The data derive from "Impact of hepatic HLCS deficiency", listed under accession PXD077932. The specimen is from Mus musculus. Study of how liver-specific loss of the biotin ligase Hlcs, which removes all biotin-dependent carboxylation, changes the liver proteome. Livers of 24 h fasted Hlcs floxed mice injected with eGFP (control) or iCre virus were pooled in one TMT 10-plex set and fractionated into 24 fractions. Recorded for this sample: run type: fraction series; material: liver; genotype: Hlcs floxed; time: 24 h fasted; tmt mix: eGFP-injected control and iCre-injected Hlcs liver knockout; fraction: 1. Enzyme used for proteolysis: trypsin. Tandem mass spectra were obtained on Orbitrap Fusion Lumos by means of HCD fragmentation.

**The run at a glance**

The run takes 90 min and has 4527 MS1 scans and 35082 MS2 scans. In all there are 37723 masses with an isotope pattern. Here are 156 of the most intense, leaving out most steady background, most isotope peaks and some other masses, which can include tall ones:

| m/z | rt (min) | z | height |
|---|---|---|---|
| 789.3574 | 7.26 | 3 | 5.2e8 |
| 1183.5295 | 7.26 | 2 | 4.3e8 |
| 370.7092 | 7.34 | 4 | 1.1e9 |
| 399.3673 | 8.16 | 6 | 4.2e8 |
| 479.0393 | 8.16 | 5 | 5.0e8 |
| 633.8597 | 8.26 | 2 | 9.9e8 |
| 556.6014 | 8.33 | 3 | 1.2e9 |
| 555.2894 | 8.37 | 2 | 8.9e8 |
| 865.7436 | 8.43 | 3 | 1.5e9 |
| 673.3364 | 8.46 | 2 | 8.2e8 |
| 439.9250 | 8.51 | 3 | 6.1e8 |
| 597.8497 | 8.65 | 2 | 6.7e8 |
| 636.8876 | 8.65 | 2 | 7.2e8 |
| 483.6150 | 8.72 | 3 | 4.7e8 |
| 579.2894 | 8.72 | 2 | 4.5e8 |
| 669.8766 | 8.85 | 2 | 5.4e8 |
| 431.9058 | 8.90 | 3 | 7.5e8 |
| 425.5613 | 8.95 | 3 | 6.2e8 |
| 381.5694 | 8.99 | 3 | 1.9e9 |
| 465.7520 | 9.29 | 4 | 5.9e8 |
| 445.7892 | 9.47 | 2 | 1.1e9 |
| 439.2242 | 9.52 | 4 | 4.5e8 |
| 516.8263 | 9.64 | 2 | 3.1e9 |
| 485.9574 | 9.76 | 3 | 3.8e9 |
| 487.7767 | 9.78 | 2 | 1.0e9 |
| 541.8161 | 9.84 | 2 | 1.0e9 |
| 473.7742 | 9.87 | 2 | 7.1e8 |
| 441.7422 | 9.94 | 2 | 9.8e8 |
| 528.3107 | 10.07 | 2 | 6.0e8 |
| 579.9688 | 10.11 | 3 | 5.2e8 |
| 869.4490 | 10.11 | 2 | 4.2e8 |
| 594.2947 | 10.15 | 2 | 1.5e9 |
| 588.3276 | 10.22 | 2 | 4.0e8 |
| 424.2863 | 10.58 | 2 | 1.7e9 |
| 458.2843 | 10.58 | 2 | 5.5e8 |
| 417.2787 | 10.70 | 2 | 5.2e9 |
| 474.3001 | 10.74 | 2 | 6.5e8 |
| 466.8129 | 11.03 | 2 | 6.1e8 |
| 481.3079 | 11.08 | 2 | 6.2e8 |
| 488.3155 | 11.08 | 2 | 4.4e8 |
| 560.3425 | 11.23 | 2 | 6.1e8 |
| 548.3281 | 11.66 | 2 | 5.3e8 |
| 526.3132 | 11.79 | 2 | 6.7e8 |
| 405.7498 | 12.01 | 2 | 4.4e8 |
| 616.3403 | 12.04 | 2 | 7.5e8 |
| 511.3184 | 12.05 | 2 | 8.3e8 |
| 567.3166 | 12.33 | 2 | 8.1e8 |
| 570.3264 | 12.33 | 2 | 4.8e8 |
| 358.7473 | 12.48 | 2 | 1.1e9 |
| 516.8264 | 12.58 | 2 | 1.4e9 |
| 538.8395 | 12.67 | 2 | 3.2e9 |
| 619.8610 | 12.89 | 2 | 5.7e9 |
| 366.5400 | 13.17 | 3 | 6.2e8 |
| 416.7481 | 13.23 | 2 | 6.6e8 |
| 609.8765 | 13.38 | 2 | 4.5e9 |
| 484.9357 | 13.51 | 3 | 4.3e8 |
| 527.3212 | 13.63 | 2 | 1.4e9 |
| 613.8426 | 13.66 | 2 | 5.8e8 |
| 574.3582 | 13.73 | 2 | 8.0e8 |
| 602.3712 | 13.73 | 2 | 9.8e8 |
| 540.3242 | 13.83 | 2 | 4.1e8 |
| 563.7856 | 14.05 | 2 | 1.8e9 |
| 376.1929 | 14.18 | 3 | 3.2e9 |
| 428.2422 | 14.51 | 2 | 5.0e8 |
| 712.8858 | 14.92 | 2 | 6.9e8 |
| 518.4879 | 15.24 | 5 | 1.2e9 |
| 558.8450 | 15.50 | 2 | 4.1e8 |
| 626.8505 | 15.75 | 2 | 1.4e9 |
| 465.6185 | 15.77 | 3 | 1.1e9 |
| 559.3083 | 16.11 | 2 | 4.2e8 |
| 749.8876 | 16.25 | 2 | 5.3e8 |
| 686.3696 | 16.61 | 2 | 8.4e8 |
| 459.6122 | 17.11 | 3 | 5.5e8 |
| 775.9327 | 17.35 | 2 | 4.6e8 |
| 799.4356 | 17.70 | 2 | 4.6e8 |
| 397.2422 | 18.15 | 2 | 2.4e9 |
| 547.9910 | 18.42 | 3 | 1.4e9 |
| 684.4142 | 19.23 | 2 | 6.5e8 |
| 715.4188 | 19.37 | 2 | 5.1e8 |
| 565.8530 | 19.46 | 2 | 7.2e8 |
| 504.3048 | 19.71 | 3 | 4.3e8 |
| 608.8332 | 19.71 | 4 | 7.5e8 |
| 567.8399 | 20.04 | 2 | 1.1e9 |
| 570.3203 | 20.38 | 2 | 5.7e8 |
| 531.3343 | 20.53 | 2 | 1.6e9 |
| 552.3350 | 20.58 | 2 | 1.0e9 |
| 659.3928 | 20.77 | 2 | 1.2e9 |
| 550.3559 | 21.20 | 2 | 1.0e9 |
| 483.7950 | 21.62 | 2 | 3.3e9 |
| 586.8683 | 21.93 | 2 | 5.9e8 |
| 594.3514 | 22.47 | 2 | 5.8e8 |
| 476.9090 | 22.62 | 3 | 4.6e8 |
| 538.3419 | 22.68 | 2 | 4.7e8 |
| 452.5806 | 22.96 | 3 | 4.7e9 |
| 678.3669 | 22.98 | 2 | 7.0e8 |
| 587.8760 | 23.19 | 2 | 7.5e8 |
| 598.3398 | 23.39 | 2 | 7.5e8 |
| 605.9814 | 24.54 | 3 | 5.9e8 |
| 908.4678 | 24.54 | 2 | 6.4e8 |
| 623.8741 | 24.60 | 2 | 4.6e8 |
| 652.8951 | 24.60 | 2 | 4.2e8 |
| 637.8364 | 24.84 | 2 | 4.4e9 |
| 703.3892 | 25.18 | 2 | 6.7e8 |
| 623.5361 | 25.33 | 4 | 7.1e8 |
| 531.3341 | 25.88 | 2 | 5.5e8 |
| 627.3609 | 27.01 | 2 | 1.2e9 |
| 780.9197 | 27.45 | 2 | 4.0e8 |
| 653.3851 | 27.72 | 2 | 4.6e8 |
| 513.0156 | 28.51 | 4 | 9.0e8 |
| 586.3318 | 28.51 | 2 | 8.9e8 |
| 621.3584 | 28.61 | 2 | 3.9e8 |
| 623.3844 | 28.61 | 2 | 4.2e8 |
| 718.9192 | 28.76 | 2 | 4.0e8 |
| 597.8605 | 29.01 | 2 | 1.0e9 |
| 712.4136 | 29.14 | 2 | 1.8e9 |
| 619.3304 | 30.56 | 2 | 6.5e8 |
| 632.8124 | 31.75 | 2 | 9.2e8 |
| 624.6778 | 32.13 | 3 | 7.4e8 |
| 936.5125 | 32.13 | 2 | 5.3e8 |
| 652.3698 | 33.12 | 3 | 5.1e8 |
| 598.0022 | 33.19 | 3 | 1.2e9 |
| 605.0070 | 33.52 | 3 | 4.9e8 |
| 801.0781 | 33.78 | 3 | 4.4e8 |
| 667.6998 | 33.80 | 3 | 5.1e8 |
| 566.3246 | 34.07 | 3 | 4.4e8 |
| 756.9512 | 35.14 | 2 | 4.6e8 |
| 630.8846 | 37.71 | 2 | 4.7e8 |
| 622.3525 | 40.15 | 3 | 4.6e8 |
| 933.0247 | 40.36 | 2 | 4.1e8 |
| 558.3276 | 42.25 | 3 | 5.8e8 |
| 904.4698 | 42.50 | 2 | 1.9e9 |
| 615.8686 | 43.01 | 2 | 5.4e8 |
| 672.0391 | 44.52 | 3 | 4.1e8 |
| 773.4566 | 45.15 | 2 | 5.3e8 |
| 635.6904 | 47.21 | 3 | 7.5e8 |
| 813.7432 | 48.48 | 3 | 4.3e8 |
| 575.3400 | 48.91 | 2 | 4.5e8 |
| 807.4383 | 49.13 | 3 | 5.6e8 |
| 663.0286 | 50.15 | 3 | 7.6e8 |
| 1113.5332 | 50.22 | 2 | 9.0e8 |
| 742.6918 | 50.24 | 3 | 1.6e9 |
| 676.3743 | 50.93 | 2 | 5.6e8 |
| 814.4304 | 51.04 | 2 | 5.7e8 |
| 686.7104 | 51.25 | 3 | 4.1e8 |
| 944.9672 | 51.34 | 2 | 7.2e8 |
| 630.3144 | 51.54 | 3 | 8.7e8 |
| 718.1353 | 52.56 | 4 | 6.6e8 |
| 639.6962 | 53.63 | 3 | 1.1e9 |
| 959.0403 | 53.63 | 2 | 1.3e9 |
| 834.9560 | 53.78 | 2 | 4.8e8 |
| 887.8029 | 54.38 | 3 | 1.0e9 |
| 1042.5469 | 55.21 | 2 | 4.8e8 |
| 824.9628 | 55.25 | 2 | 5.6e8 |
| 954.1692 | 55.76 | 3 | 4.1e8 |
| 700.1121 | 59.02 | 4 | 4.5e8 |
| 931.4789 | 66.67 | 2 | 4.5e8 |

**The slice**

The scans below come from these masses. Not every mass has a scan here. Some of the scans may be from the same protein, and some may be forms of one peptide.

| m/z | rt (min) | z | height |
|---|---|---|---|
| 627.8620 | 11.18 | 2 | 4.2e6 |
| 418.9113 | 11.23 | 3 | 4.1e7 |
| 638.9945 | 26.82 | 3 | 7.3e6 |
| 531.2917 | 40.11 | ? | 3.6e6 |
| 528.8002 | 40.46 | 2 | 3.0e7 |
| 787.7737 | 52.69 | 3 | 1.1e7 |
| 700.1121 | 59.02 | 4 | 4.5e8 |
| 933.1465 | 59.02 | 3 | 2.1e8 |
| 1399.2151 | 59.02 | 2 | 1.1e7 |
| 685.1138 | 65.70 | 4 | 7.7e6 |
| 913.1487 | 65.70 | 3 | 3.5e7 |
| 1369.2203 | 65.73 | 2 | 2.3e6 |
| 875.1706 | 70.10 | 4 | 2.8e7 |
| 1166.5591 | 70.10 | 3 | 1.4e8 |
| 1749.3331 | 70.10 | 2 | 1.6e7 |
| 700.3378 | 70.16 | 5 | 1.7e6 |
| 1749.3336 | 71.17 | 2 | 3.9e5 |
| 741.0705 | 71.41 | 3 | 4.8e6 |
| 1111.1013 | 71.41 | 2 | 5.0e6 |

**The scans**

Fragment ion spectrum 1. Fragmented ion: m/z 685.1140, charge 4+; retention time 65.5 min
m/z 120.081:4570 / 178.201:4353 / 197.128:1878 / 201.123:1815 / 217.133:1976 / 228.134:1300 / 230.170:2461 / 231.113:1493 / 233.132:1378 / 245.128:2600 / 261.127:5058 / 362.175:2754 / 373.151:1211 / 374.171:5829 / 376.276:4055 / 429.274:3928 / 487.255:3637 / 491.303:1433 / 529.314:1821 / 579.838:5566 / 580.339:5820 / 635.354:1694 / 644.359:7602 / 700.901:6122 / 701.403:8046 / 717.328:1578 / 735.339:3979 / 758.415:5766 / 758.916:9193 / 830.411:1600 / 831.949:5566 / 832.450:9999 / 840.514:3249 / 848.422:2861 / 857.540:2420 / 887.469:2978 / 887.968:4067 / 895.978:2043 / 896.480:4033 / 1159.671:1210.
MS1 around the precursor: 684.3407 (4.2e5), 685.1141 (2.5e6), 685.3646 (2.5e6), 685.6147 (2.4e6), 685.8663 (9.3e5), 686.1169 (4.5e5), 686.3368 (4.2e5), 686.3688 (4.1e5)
Explained peaks: 376.276 (y1); 491.303 (y2); 857.540 (y5); 429.274 (y5^2); 529.314 (y7^2); 579.838 (y8^2); 644.359 (y9^2); 700.901 (y10^2); 758.415 (y11^2); 831.949 (y12^2); 895.978 (y13^2); 261.127 (b2); 362.175 (b3); 735.339 (b6); 848.422 (b7); 840.514 (y5-NH3); 635.354 (y9-H2O^2); 887.469 (y13-NH3^2); 197.128 (b2-CH4SO); 717.328 (b6-H2O); 830.411 (b7-H2O); 233.132 (a2); 217.133 (int. PF-CO); 228.134 (int. VQ); 245.128 (int. PF); 374.171 (int. PFE); 487.255 (int. PFEL); 120.081 (immonium F); 230.170 (whole tag); 580.339 (y8^2 isotope); 701.403 (y10^2 isotope); 758.916 (y11^2 isotope); 832.450 (y12^2 isotope); 887.968 (y13-NH3^2 isotope); 896.480 (y13^2 isotope)
Likeliest peptide: M(+15.99)LTPFELVQFDIETAEPLRDK(+229.16)
Est. probability: 99%
Runners-up: none close
Source protein: Long-chain fatty acid transport protein 5 (Slc27a5, Q4LDG0)

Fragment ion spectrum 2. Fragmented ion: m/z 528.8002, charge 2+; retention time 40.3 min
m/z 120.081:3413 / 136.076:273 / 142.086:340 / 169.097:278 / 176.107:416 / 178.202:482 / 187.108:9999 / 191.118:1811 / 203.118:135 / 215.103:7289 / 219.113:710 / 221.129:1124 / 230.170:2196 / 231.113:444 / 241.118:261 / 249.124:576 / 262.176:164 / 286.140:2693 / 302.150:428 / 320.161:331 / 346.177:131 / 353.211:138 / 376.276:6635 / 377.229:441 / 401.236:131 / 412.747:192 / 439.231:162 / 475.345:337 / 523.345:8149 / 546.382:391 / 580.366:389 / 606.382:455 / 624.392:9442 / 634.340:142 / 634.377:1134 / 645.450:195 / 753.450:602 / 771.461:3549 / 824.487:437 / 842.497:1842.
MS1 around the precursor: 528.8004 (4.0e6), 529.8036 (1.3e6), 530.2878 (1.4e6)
Explained peaks: 376.276 (y1); 523.345 (y2); 624.392 (y3); 771.461 (y4); 842.497 (y5); 215.103 (b2); 286.140 (b3); 606.382 (y3-H2O); 753.450 (y4-H2O); 377.229 (y4-H2O^2); 824.487 (y5-H2O); 412.747 (y5-H2O^2); 187.108 (a2); 191.118 (int. AF-CO); 219.113 (int. AF); 221.129 (int. FT-CO); 231.113 (int. FT-H2O); 249.124 (int. FT); 302.150 (int. AFT-H2O); 320.161 (int. AFT); 120.081 (immonium F); 230.170 (whole tag)
Likeliest peptide: DVAFTFK(+229.16)
Est. probability: 98%
Runners-up: none close
Source protein: Long-chain fatty acid transport protein 5 (Slc27a5, Q4LDG0)

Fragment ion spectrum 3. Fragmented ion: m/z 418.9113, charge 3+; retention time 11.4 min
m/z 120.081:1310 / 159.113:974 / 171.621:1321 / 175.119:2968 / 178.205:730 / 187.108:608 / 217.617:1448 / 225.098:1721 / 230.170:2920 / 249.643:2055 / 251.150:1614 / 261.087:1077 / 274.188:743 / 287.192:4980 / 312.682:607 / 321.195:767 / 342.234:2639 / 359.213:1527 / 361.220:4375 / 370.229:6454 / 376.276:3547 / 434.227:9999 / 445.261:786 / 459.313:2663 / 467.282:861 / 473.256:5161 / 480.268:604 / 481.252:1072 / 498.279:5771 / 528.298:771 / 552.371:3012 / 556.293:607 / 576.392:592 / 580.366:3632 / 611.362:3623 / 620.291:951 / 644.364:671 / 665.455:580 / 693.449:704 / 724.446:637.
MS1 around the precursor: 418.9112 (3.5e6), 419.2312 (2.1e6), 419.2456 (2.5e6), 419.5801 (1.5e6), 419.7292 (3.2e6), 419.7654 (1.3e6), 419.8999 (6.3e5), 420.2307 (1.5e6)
Explained peaks: 175.119 (y1); 274.188 (y2); 361.220 (y3); 498.279 (y4); 249.643 (y4^2); 611.362 (y5); 724.446 (y6); 287.192 (b1); 434.227 (b2); 644.364 (b4); 480.268 (y4-H2O); 481.252 (y4-NH3); 370.229 (b2-CH4SO); 467.282 (b3-CH4SO); 580.366 (b4-CH4SO); 693.449 (b5-CH4SO); 159.113 (int. SV-CO); 187.108 (int. SV); 225.098 (int. HS); 251.150 (int. LH); 230.170 (whole tag)
Likeliest peptide: (+229.16)-GM(+15.99)PLLHSVR
Est. probability: 99%
Runners-up: none close
Source protein: Long-chain fatty acid transport protein 5 (Slc27a5, Q4LDG0)

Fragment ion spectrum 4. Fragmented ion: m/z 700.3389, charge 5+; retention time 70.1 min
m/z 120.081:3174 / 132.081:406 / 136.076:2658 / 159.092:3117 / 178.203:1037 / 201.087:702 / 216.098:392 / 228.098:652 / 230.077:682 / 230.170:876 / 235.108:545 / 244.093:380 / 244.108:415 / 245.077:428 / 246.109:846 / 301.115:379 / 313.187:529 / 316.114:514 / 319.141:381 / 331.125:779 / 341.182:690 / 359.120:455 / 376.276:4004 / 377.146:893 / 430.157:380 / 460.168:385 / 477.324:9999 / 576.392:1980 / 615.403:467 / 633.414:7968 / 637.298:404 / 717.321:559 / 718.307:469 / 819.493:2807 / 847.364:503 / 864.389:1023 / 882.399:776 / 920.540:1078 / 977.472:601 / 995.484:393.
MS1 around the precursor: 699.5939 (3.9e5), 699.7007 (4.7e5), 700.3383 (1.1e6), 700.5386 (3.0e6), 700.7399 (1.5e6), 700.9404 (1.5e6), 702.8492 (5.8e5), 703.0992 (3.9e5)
Explained peaks: 376.276 (y1); 477.324 (y2); 576.392 (y3); 633.414 (y4); 819.493 (y5); 920.540 (y6); 246.109 (b3); 882.399 (b8); 995.484 (b9); 615.403 (y4-H2O); 228.098 (b3-H2O); 341.182 (b4-H2O); 717.321 (b7-H2O); 718.307 (b7-NH3); 864.389 (b8-H2O); 977.472 (b9-H2O); 201.087 (int. EA); 216.098 (int. TN); 230.077 (int. DN); 235.108 (int. AY); 244.093 (int. NE); 244.108 (int. WG); 245.077 (int. DE); 301.115 (int. GNE); 316.114 (int. DEA); 319.141 (int. FGN); 331.125 (int. TND); 359.120 (int. NDE); 377.146 (int. FDN); 430.157 (int. NDEA); 460.168 (int. TNDE); 120.081 (immonium F); 136.076 (immonium Y); 159.092 (immonium W); 230.170 (whole tag)
Likeliest peptide: SGTIFDNFLITNDEAYAEEFGNETWGVTK(+229.16)
Est. probability: 90%
Runners-up: none close
Source protein: Calreticulin (Calr, P14211)

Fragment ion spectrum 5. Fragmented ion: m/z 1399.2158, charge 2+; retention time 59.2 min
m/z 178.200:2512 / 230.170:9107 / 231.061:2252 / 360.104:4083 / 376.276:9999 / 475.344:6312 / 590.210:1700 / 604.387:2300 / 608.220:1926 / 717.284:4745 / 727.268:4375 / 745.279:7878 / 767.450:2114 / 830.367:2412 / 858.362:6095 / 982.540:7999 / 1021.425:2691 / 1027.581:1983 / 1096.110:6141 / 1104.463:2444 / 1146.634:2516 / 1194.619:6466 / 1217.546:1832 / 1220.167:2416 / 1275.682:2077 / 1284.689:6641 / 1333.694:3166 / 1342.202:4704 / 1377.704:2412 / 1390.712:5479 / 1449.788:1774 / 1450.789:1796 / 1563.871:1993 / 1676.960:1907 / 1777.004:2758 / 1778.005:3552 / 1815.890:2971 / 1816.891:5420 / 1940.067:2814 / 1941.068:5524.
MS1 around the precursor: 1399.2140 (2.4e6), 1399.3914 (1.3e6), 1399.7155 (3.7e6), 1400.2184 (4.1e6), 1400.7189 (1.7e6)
Explained peaks: 376.276 (y1); 475.344 (y2); 604.387 (y3); 767.450 (y4); 982.540 (y6); 1194.619 (y8); 1449.788 (y10); 1777.004 (y13); 1940.067 (y14); 231.061 (b2); 360.104 (b3); 608.220 (b5); 745.279 (b6); 858.362 (b7); 1021.425 (b8); 1815.890 (b15); 1333.694 (y9-NH3); 1275.682 (y19-NH3^2); 590.210 (b5-H2O); 727.268 (b6-H2O); 1104.463 (b9-H2O); 1217.546 (b10-H2O); 717.284 (a6); 830.367 (a7); 1390.712 (precursor-NH3^2); 230.170 (whole tag); 1450.789 (y10 isotope); 1778.005 (y13 isotope); 1816.891 (b15 isotope); 1941.068 (y14 isotope)
Likeliest peptide: DDEFTHLYTLIVRPDNTYEVK(+229.16)
Est. probability: 99%
Runners-up: none close
Source protein: Calreticulin (Calr, P14211)

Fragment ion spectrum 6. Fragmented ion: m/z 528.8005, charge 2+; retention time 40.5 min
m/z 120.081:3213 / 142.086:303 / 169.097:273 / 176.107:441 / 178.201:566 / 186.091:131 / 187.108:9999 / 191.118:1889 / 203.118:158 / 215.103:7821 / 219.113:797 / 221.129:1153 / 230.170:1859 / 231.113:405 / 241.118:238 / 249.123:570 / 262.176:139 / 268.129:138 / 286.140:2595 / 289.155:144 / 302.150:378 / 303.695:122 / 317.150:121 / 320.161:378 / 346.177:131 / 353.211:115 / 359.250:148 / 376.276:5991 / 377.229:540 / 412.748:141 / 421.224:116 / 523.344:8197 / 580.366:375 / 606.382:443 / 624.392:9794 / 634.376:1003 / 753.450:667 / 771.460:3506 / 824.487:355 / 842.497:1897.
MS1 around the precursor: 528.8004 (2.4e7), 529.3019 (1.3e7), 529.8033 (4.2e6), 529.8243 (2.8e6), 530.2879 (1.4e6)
Same precursor as scan 2 and at about the same time. Recurring here: scan 2's b2, b3, y1, y2, y3, y4 and y5.
Explained peaks: 376.276 (y1); 523.344 (y2); 624.392 (y3); 771.460 (y4); 842.497 (y5); 215.103 (b2); 286.140 (b3); 359.250 (y1-NH3); 606.382 (y3-H2O); 753.450 (y4-H2O); 377.229 (y4-H2O^2); 824.487 (y5-H2O); 412.748 (y5-H2O^2); 268.129 (b3-H2O); 187.108 (a2); 191.118 (int. AF-CO); 219.113 (int. AF); 221.129 (int. FT-CO); 231.113 (int. FT-H2O); 249.123 (int. FT); 302.150 (int. AFT-H2O); 320.161 (int. AFT); 120.081 (immonium F); 230.170 (whole tag)
Likeliest peptide: DVAFTFK(+229.16)
Est. probability: 99%
Runners-up: none close
Source protein: Long-chain fatty acid transport protein 5 (Slc27a5, Q4LDG0)

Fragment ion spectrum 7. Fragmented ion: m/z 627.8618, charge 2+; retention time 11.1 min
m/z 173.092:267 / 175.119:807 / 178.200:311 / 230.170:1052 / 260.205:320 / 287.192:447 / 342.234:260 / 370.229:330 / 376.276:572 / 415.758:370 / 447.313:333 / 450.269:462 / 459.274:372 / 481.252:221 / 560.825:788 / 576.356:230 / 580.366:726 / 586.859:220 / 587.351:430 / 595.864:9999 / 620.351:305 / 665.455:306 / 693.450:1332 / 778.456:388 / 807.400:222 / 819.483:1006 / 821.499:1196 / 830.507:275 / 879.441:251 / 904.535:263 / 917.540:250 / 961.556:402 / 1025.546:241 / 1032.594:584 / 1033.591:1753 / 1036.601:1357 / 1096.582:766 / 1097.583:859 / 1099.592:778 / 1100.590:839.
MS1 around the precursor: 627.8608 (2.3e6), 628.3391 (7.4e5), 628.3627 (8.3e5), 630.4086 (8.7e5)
Explained peaks: 175.119 (y1); 821.499 (y7); 287.192 (b1); 481.252 (y4-NH3); 904.535 (y8-CH4SO); 370.229 (b2-CH4SO); 580.366 (b4-CH4SO); 693.450 (b5-CH4SO); 830.507 (b6-CH4SO); 917.540 (b7-CH4SO); 595.864 (precursor-CH4SO^2); 230.170 (whole tag)
Likeliest peptide: (+229.16)-GM(+15.99)PLLHSVR
Est. probability: 90%
Runners-up: none close
Source protein: Long-chain fatty acid transport protein 5 (Slc27a5, Q4LDG0)

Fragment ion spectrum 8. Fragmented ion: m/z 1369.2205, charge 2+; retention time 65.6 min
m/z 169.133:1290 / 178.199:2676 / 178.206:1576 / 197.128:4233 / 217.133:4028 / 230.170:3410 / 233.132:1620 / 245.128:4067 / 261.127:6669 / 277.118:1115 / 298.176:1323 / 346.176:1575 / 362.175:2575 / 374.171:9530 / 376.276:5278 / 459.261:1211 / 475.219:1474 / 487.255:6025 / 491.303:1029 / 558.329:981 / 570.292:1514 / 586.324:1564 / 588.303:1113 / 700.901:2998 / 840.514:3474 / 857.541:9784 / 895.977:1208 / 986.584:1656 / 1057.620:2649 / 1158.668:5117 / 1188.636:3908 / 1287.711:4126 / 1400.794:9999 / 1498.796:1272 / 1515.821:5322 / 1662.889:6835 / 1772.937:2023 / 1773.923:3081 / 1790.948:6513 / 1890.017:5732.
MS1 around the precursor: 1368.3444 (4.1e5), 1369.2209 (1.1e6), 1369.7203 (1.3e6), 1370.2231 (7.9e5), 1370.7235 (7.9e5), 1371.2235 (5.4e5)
Same neutral mass as scan 1, in a different charge state and at about the same time. Recurring here: scan 1's b2, b3, y1, y2, y5, y10^2 and y13^2.
Explained peaks: 376.276 (y1); 491.303 (y2); 857.541 (y5); 986.584 (y6); 1057.620 (y7); 1158.668 (y8); 1287.711 (y9); 1400.794 (y10); 700.901 (y10^2); 1515.821 (y11); 1662.889 (y12); 1790.948 (y13); 895.977 (y13^2); 1890.017 (y14); 1188.636 (y18^2); 261.127 (b2); 362.175 (b3); 840.514 (y5-NH3); 1498.796 (y11-NH3); 1772.937 (y13-H2O); 1773.923 (y13-NH3); 197.128 (b2-CH4SO); 298.176 (b3-CH4SO); 233.132 (a2); 217.133 (int. PF-CO); 245.128 (int. PF); 277.118 (int. FE); 346.176 (int. TPF); 374.171 (int. PFE); 459.261 (int. LTPF); 475.219 (int. TPFE); 487.255 (int. PFEL); 586.324 (int. PFELV); 230.170 (whole tag)
Likeliest peptide: M(+15.99)LTPFELVQFDIETAEPLRDK(+229.16)
Est. probability: 99%
Runners-up: none close
Source protein: Long-chain fatty acid transport protein 5 (Slc27a5, Q4LDG0)

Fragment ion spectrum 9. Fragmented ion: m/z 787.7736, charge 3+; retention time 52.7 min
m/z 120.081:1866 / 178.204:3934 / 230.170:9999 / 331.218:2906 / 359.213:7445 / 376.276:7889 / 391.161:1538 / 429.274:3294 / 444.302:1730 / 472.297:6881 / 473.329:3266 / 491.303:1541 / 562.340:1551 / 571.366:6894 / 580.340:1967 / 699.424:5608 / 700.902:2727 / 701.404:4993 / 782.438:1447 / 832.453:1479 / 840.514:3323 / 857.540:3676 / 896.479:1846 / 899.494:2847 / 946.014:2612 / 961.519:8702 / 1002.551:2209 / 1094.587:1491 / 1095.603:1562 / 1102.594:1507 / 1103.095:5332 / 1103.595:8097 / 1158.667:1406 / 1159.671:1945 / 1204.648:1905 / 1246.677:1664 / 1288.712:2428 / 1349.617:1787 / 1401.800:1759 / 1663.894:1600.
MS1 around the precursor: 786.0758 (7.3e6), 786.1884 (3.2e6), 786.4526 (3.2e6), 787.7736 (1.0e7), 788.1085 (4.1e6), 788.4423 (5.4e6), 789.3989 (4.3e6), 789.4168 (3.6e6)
Relative to scan 8, the neutral mass is about 376.13 Da lighter. Recurring here: scan 8's y1, y2, y5, y8 and y10^2.
Explained peaks: 376.276 (y1); 491.303 (y2); 857.540 (y5); 429.274 (y5^2); 1158.667 (y8); 700.902 (y10^2); 359.213 (b1); 472.297 (b2); 571.366 (b3); 699.424 (b4); 961.519 (b6); 840.514 (y5-NH3); 331.218 (a1); 444.302 (a2); 391.161 (int. QFD); 120.081 (immonium F); 230.170 (whole tag); 1159.671 (y8 isotope)
Likeliest peptide: (+229.16)-ELVQFDIETAEPLRDK(+229.16)
Est. probability: 99%
Runners-up: none close
Source protein: Long-chain fatty acid transport protein 5 (Slc27a5, Q4LDG0)

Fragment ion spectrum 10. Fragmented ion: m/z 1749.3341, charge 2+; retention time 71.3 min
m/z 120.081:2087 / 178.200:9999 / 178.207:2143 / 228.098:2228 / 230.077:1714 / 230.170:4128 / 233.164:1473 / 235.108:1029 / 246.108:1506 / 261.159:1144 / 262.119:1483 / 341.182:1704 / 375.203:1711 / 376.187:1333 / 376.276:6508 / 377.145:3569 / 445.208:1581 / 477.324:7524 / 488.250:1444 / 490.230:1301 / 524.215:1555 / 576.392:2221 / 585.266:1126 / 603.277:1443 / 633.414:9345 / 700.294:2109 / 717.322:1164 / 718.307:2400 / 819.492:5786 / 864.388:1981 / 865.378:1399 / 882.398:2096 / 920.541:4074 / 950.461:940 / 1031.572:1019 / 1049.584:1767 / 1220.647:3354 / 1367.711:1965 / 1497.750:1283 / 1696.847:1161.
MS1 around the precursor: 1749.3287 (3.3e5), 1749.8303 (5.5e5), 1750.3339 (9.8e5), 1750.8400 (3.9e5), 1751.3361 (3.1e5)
Same neutral mass as scan 4, at another charge. Recurring here: that scan's b3, b8, y1, y2, y3, y4, y5 and y6.
Explained peaks: 376.276 (y1); 477.324 (y2); 576.392 (y3); 633.414 (y4); 819.492 (y5); 920.541 (y6); 1049.584 (y7); 1220.647 (y9); 1367.711 (y10); 1696.847 (y13); 246.108 (b3); 882.398 (b8); 1031.572 (y7-H2O); 228.098 (b3-H2O); 341.182 (b4-H2O); 488.250 (b5-H2O); 603.277 (b6-H2O); 717.322 (b7-H2O); 718.307 (b7-NH3); 864.388 (b8-H2O); 865.378 (b8-NH3); 230.077 (int. DN); 233.164 (int. IF-CO); 235.108 (int. AY); 261.159 (int. IF); 262.119 (int. NF); 375.203 (int. NFL); 376.187 (int. IFD); 377.145 (int. FDN); 490.230 (int. IFDN); 524.215 (int. FDNF); 120.081 (immonium F); 230.170 (whole tag)
Likeliest peptide: SGTIFDNFLITNDEAYAEEFGNETWGVTK(+229.16)
Est. probability: 90%
Runners-up: none close
Source protein: Calreticulin (Calr, P14211)

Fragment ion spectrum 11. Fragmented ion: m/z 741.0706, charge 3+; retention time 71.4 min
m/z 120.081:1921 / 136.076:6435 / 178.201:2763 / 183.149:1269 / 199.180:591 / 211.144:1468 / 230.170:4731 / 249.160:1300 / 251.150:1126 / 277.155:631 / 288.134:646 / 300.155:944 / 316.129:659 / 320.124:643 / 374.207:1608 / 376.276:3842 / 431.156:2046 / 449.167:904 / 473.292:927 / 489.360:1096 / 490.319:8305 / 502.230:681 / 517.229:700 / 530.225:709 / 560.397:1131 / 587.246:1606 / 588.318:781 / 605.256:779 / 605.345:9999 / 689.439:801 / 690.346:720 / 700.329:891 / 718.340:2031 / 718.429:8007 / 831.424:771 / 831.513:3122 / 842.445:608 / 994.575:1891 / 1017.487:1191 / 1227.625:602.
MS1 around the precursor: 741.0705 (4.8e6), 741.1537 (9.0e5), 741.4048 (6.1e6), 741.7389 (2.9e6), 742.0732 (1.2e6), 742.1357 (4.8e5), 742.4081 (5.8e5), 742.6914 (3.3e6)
Explained peaks: 376.276 (y1); 490.319 (y2); 605.345 (y3); 718.429 (y4); 831.513 (y5); 994.575 (y6); 449.167 (b4); 605.256 (b6); 718.340 (b7); 831.424 (b8); 1017.487 (b10); 1227.625 (b12); 473.292 (y2-NH3); 588.318 (y3-NH3); 316.129 (b3-H2O); 431.156 (b4-H2O); 530.225 (b5-H2O); 587.246 (b6-H2O); 700.329 (b7-H2O); 690.346 (a7); 183.149 (int. PL-CO); 211.144 (int. PL); 249.160 (int. LY-CO); 277.155 (int. LY); 300.155 (int. IAD); 320.124 (int. GFD); 374.207 (int. PLY); 120.081 (immonium F); 136.076 (immonium Y); 230.170 (whole tag)
Likeliest peptide: EGFDVGIIADPLYILDNK(+229.16)
Est. probability: 99%
Runners-up: none close
Source protein: Long-chain fatty acid transport protein 5 (Slc27a5, Q4LDG0)

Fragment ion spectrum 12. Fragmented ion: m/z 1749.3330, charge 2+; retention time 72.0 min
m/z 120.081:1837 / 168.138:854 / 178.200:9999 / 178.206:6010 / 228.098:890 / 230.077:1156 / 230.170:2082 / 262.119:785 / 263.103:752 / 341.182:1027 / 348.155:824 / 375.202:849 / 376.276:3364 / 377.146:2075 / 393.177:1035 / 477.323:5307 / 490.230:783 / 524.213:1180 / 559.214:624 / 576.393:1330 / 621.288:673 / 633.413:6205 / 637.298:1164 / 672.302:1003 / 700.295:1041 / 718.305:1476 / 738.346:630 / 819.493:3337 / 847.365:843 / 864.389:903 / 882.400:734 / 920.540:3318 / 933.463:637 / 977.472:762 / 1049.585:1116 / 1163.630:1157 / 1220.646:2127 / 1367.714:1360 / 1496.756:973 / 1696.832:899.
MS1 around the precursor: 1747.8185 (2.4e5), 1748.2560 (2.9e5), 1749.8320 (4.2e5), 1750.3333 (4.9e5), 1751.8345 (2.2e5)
Same precursor as scan 10. The peaks in common include that scan's y3, y4, y5, y6, y7, y9, y10 and y13.
Explained peaks: 376.276 (y1); 477.323 (y2); 576.393 (y3); 633.413 (y4); 819.493 (y5); 920.540 (y6); 1049.585 (y7); 1163.630 (y8); 1220.646 (y9); 1367.714 (y10); 1496.756 (y11); 1696.832 (y13); 621.288 (b6); 882.400 (b8); 228.098 (b3-H2O); 341.182 (b4-H2O); 718.305 (b7-NH3); 864.389 (b8-H2O); 977.472 (b9-H2O); 230.077 (int. DN); 262.119 (int. NF); 263.103 (int. FD); 375.202 (int. NFL); 377.146 (int. FDN); 490.230 (int. IFDN); 524.213 (int. FDNF); 120.081 (immonium F); 230.170 (whole tag)
Likeliest peptide: SGTIFDNFLITNDEAYAEEFGNETWGVTK(+229.16)
Est. probability: 99%
Runners-up: none close
Source protein: Calreticulin (Calr, P14211)

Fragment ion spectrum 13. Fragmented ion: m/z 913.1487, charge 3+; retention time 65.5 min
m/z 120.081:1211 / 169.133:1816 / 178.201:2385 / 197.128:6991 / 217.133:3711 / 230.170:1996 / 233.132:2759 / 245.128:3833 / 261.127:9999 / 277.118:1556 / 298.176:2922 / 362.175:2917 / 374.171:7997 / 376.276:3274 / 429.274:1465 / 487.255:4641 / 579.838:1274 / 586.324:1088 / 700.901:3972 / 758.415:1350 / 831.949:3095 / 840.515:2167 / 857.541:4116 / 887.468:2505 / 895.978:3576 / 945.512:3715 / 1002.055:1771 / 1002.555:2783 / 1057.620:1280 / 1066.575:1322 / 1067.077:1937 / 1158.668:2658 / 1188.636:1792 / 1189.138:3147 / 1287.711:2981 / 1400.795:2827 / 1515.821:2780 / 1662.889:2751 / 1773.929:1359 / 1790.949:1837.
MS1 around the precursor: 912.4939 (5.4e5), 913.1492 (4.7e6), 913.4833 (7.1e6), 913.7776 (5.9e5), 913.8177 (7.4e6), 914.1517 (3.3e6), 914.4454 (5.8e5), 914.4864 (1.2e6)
The same neutral mass as scan 8, in a different charge state and at about the same time. Shared peaks include that scan's y9, y10, y10^2, y11, y12, y13, y13^2 and y18^2.
Explained peaks: 376.276 (y1); 857.541 (y5); 429.274 (y5^2); 1057.620 (y7); 1158.668 (y8); 579.838 (y8^2); 1287.711 (y9); 1400.795 (y10); 700.901 (y10^2); 1515.821 (y11); 758.415 (y11^2); 1662.889 (y12); 831.949 (y12^2); 1790.949 (y13); 895.978 (y13^2); 945.512 (y14^2); 1002.055 (y15^2); 1066.575 (y16^2); 1188.636 (y18^2); 261.127 (b2); 362.175 (b3); 840.515 (y5-NH3); 1773.929 (y13-NH3); 887.468 (y13-NH3^2); 197.128 (b2-CH4SO); 298.176 (b3-CH4SO); 233.132 (a2); 217.133 (int. PF-CO); 245.128 (int. PF); 277.118 (int. FE); 374.171 (int. PFE); 487.255 (int. PFEL); 586.324 (int. PFELV); 120.081 (immonium F); 230.170 (whole tag); 1002.555 (y15^2 isotope); 1067.077 (y16^2 isotope); 1189.138 (y18^2 isotope)
Likeliest peptide: M(+15.99)LTPFELVQFDIETAEPLRDK(+229.16)
Est. probability: 99%
Runners-up: none close
Source protein: Long-chain fatty acid transport protein 5 (Slc27a5, Q4LDG0)

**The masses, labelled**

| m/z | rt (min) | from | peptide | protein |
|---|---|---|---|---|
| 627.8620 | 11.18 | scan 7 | (+229.16)-GM(+15.99)PLLHSVR | Slc27a5 |
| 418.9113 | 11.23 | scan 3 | (+229.16)-GM(+15.99)PLLHSVR | Slc27a5 |
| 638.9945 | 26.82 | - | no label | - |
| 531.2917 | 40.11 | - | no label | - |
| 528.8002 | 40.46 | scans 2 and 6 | DVAFTFK(+229.16) | Slc27a5 |
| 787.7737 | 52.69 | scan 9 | (+229.16)-ELVQFDIETAEPLRDK(+229.16) | Slc27a5 |
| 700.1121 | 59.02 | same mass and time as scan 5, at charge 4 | DDEFTHLYTLIVRPDNTYEVK(+229.16) | Calr |
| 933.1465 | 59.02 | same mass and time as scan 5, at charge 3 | DDEFTHLYTLIVRPDNTYEVK(+229.16) | Calr |
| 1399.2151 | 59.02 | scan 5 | DDEFTHLYTLIVRPDNTYEVK(+229.16) | Calr |
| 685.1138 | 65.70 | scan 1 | M(+15.99)LTPFELVQFDIETAEPLRDK(+229.16) | Slc27a5 |
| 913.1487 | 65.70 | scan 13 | M(+15.99)LTPFELVQFDIETAEPLRDK(+229.16) | Slc27a5 |
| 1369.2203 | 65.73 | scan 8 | M(+15.99)LTPFELVQFDIETAEPLRDK(+229.16) | Slc27a5 |
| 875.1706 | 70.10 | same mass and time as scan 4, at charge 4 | SGTIFDNFLITNDEAYAEEFGNETWGVTK(+229.16) | Calr |
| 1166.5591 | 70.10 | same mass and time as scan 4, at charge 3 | SGTIFDNFLITNDEAYAEEFGNETWGVTK(+229.16) | Calr |
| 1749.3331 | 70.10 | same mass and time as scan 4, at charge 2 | SGTIFDNFLITNDEAYAEEFGNETWGVTK(+229.16) | Calr |
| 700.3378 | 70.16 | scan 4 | SGTIFDNFLITNDEAYAEEFGNETWGVTK(+229.16) | Calr |
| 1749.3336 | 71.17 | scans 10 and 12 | SGTIFDNFLITNDEAYAEEFGNETWGVTK(+229.16) | Calr |
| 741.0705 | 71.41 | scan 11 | EGFDVGIIADPLYILDNK(+229.16) | Slc27a5 |
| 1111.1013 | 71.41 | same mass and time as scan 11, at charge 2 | EGFDVGIIADPLYILDNK(+229.16) | Slc27a5 |

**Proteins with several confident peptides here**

- Scans 1, 2, 3, 6, 7, 8, 9, 11 and 13: 5 peptides of Long-chain fatty acid transport protein 5 (Slc27a5, Q4LDG0). These scans cover residues 89-95, 209-217, 459-479 and 650-667 of its 689 residues.
- Scans 4, 5, 10 and 12: 2 peptides of Calreticulin (Calr, P14211). These scans cover residues 165-185 and 323-351 of its 416 residues.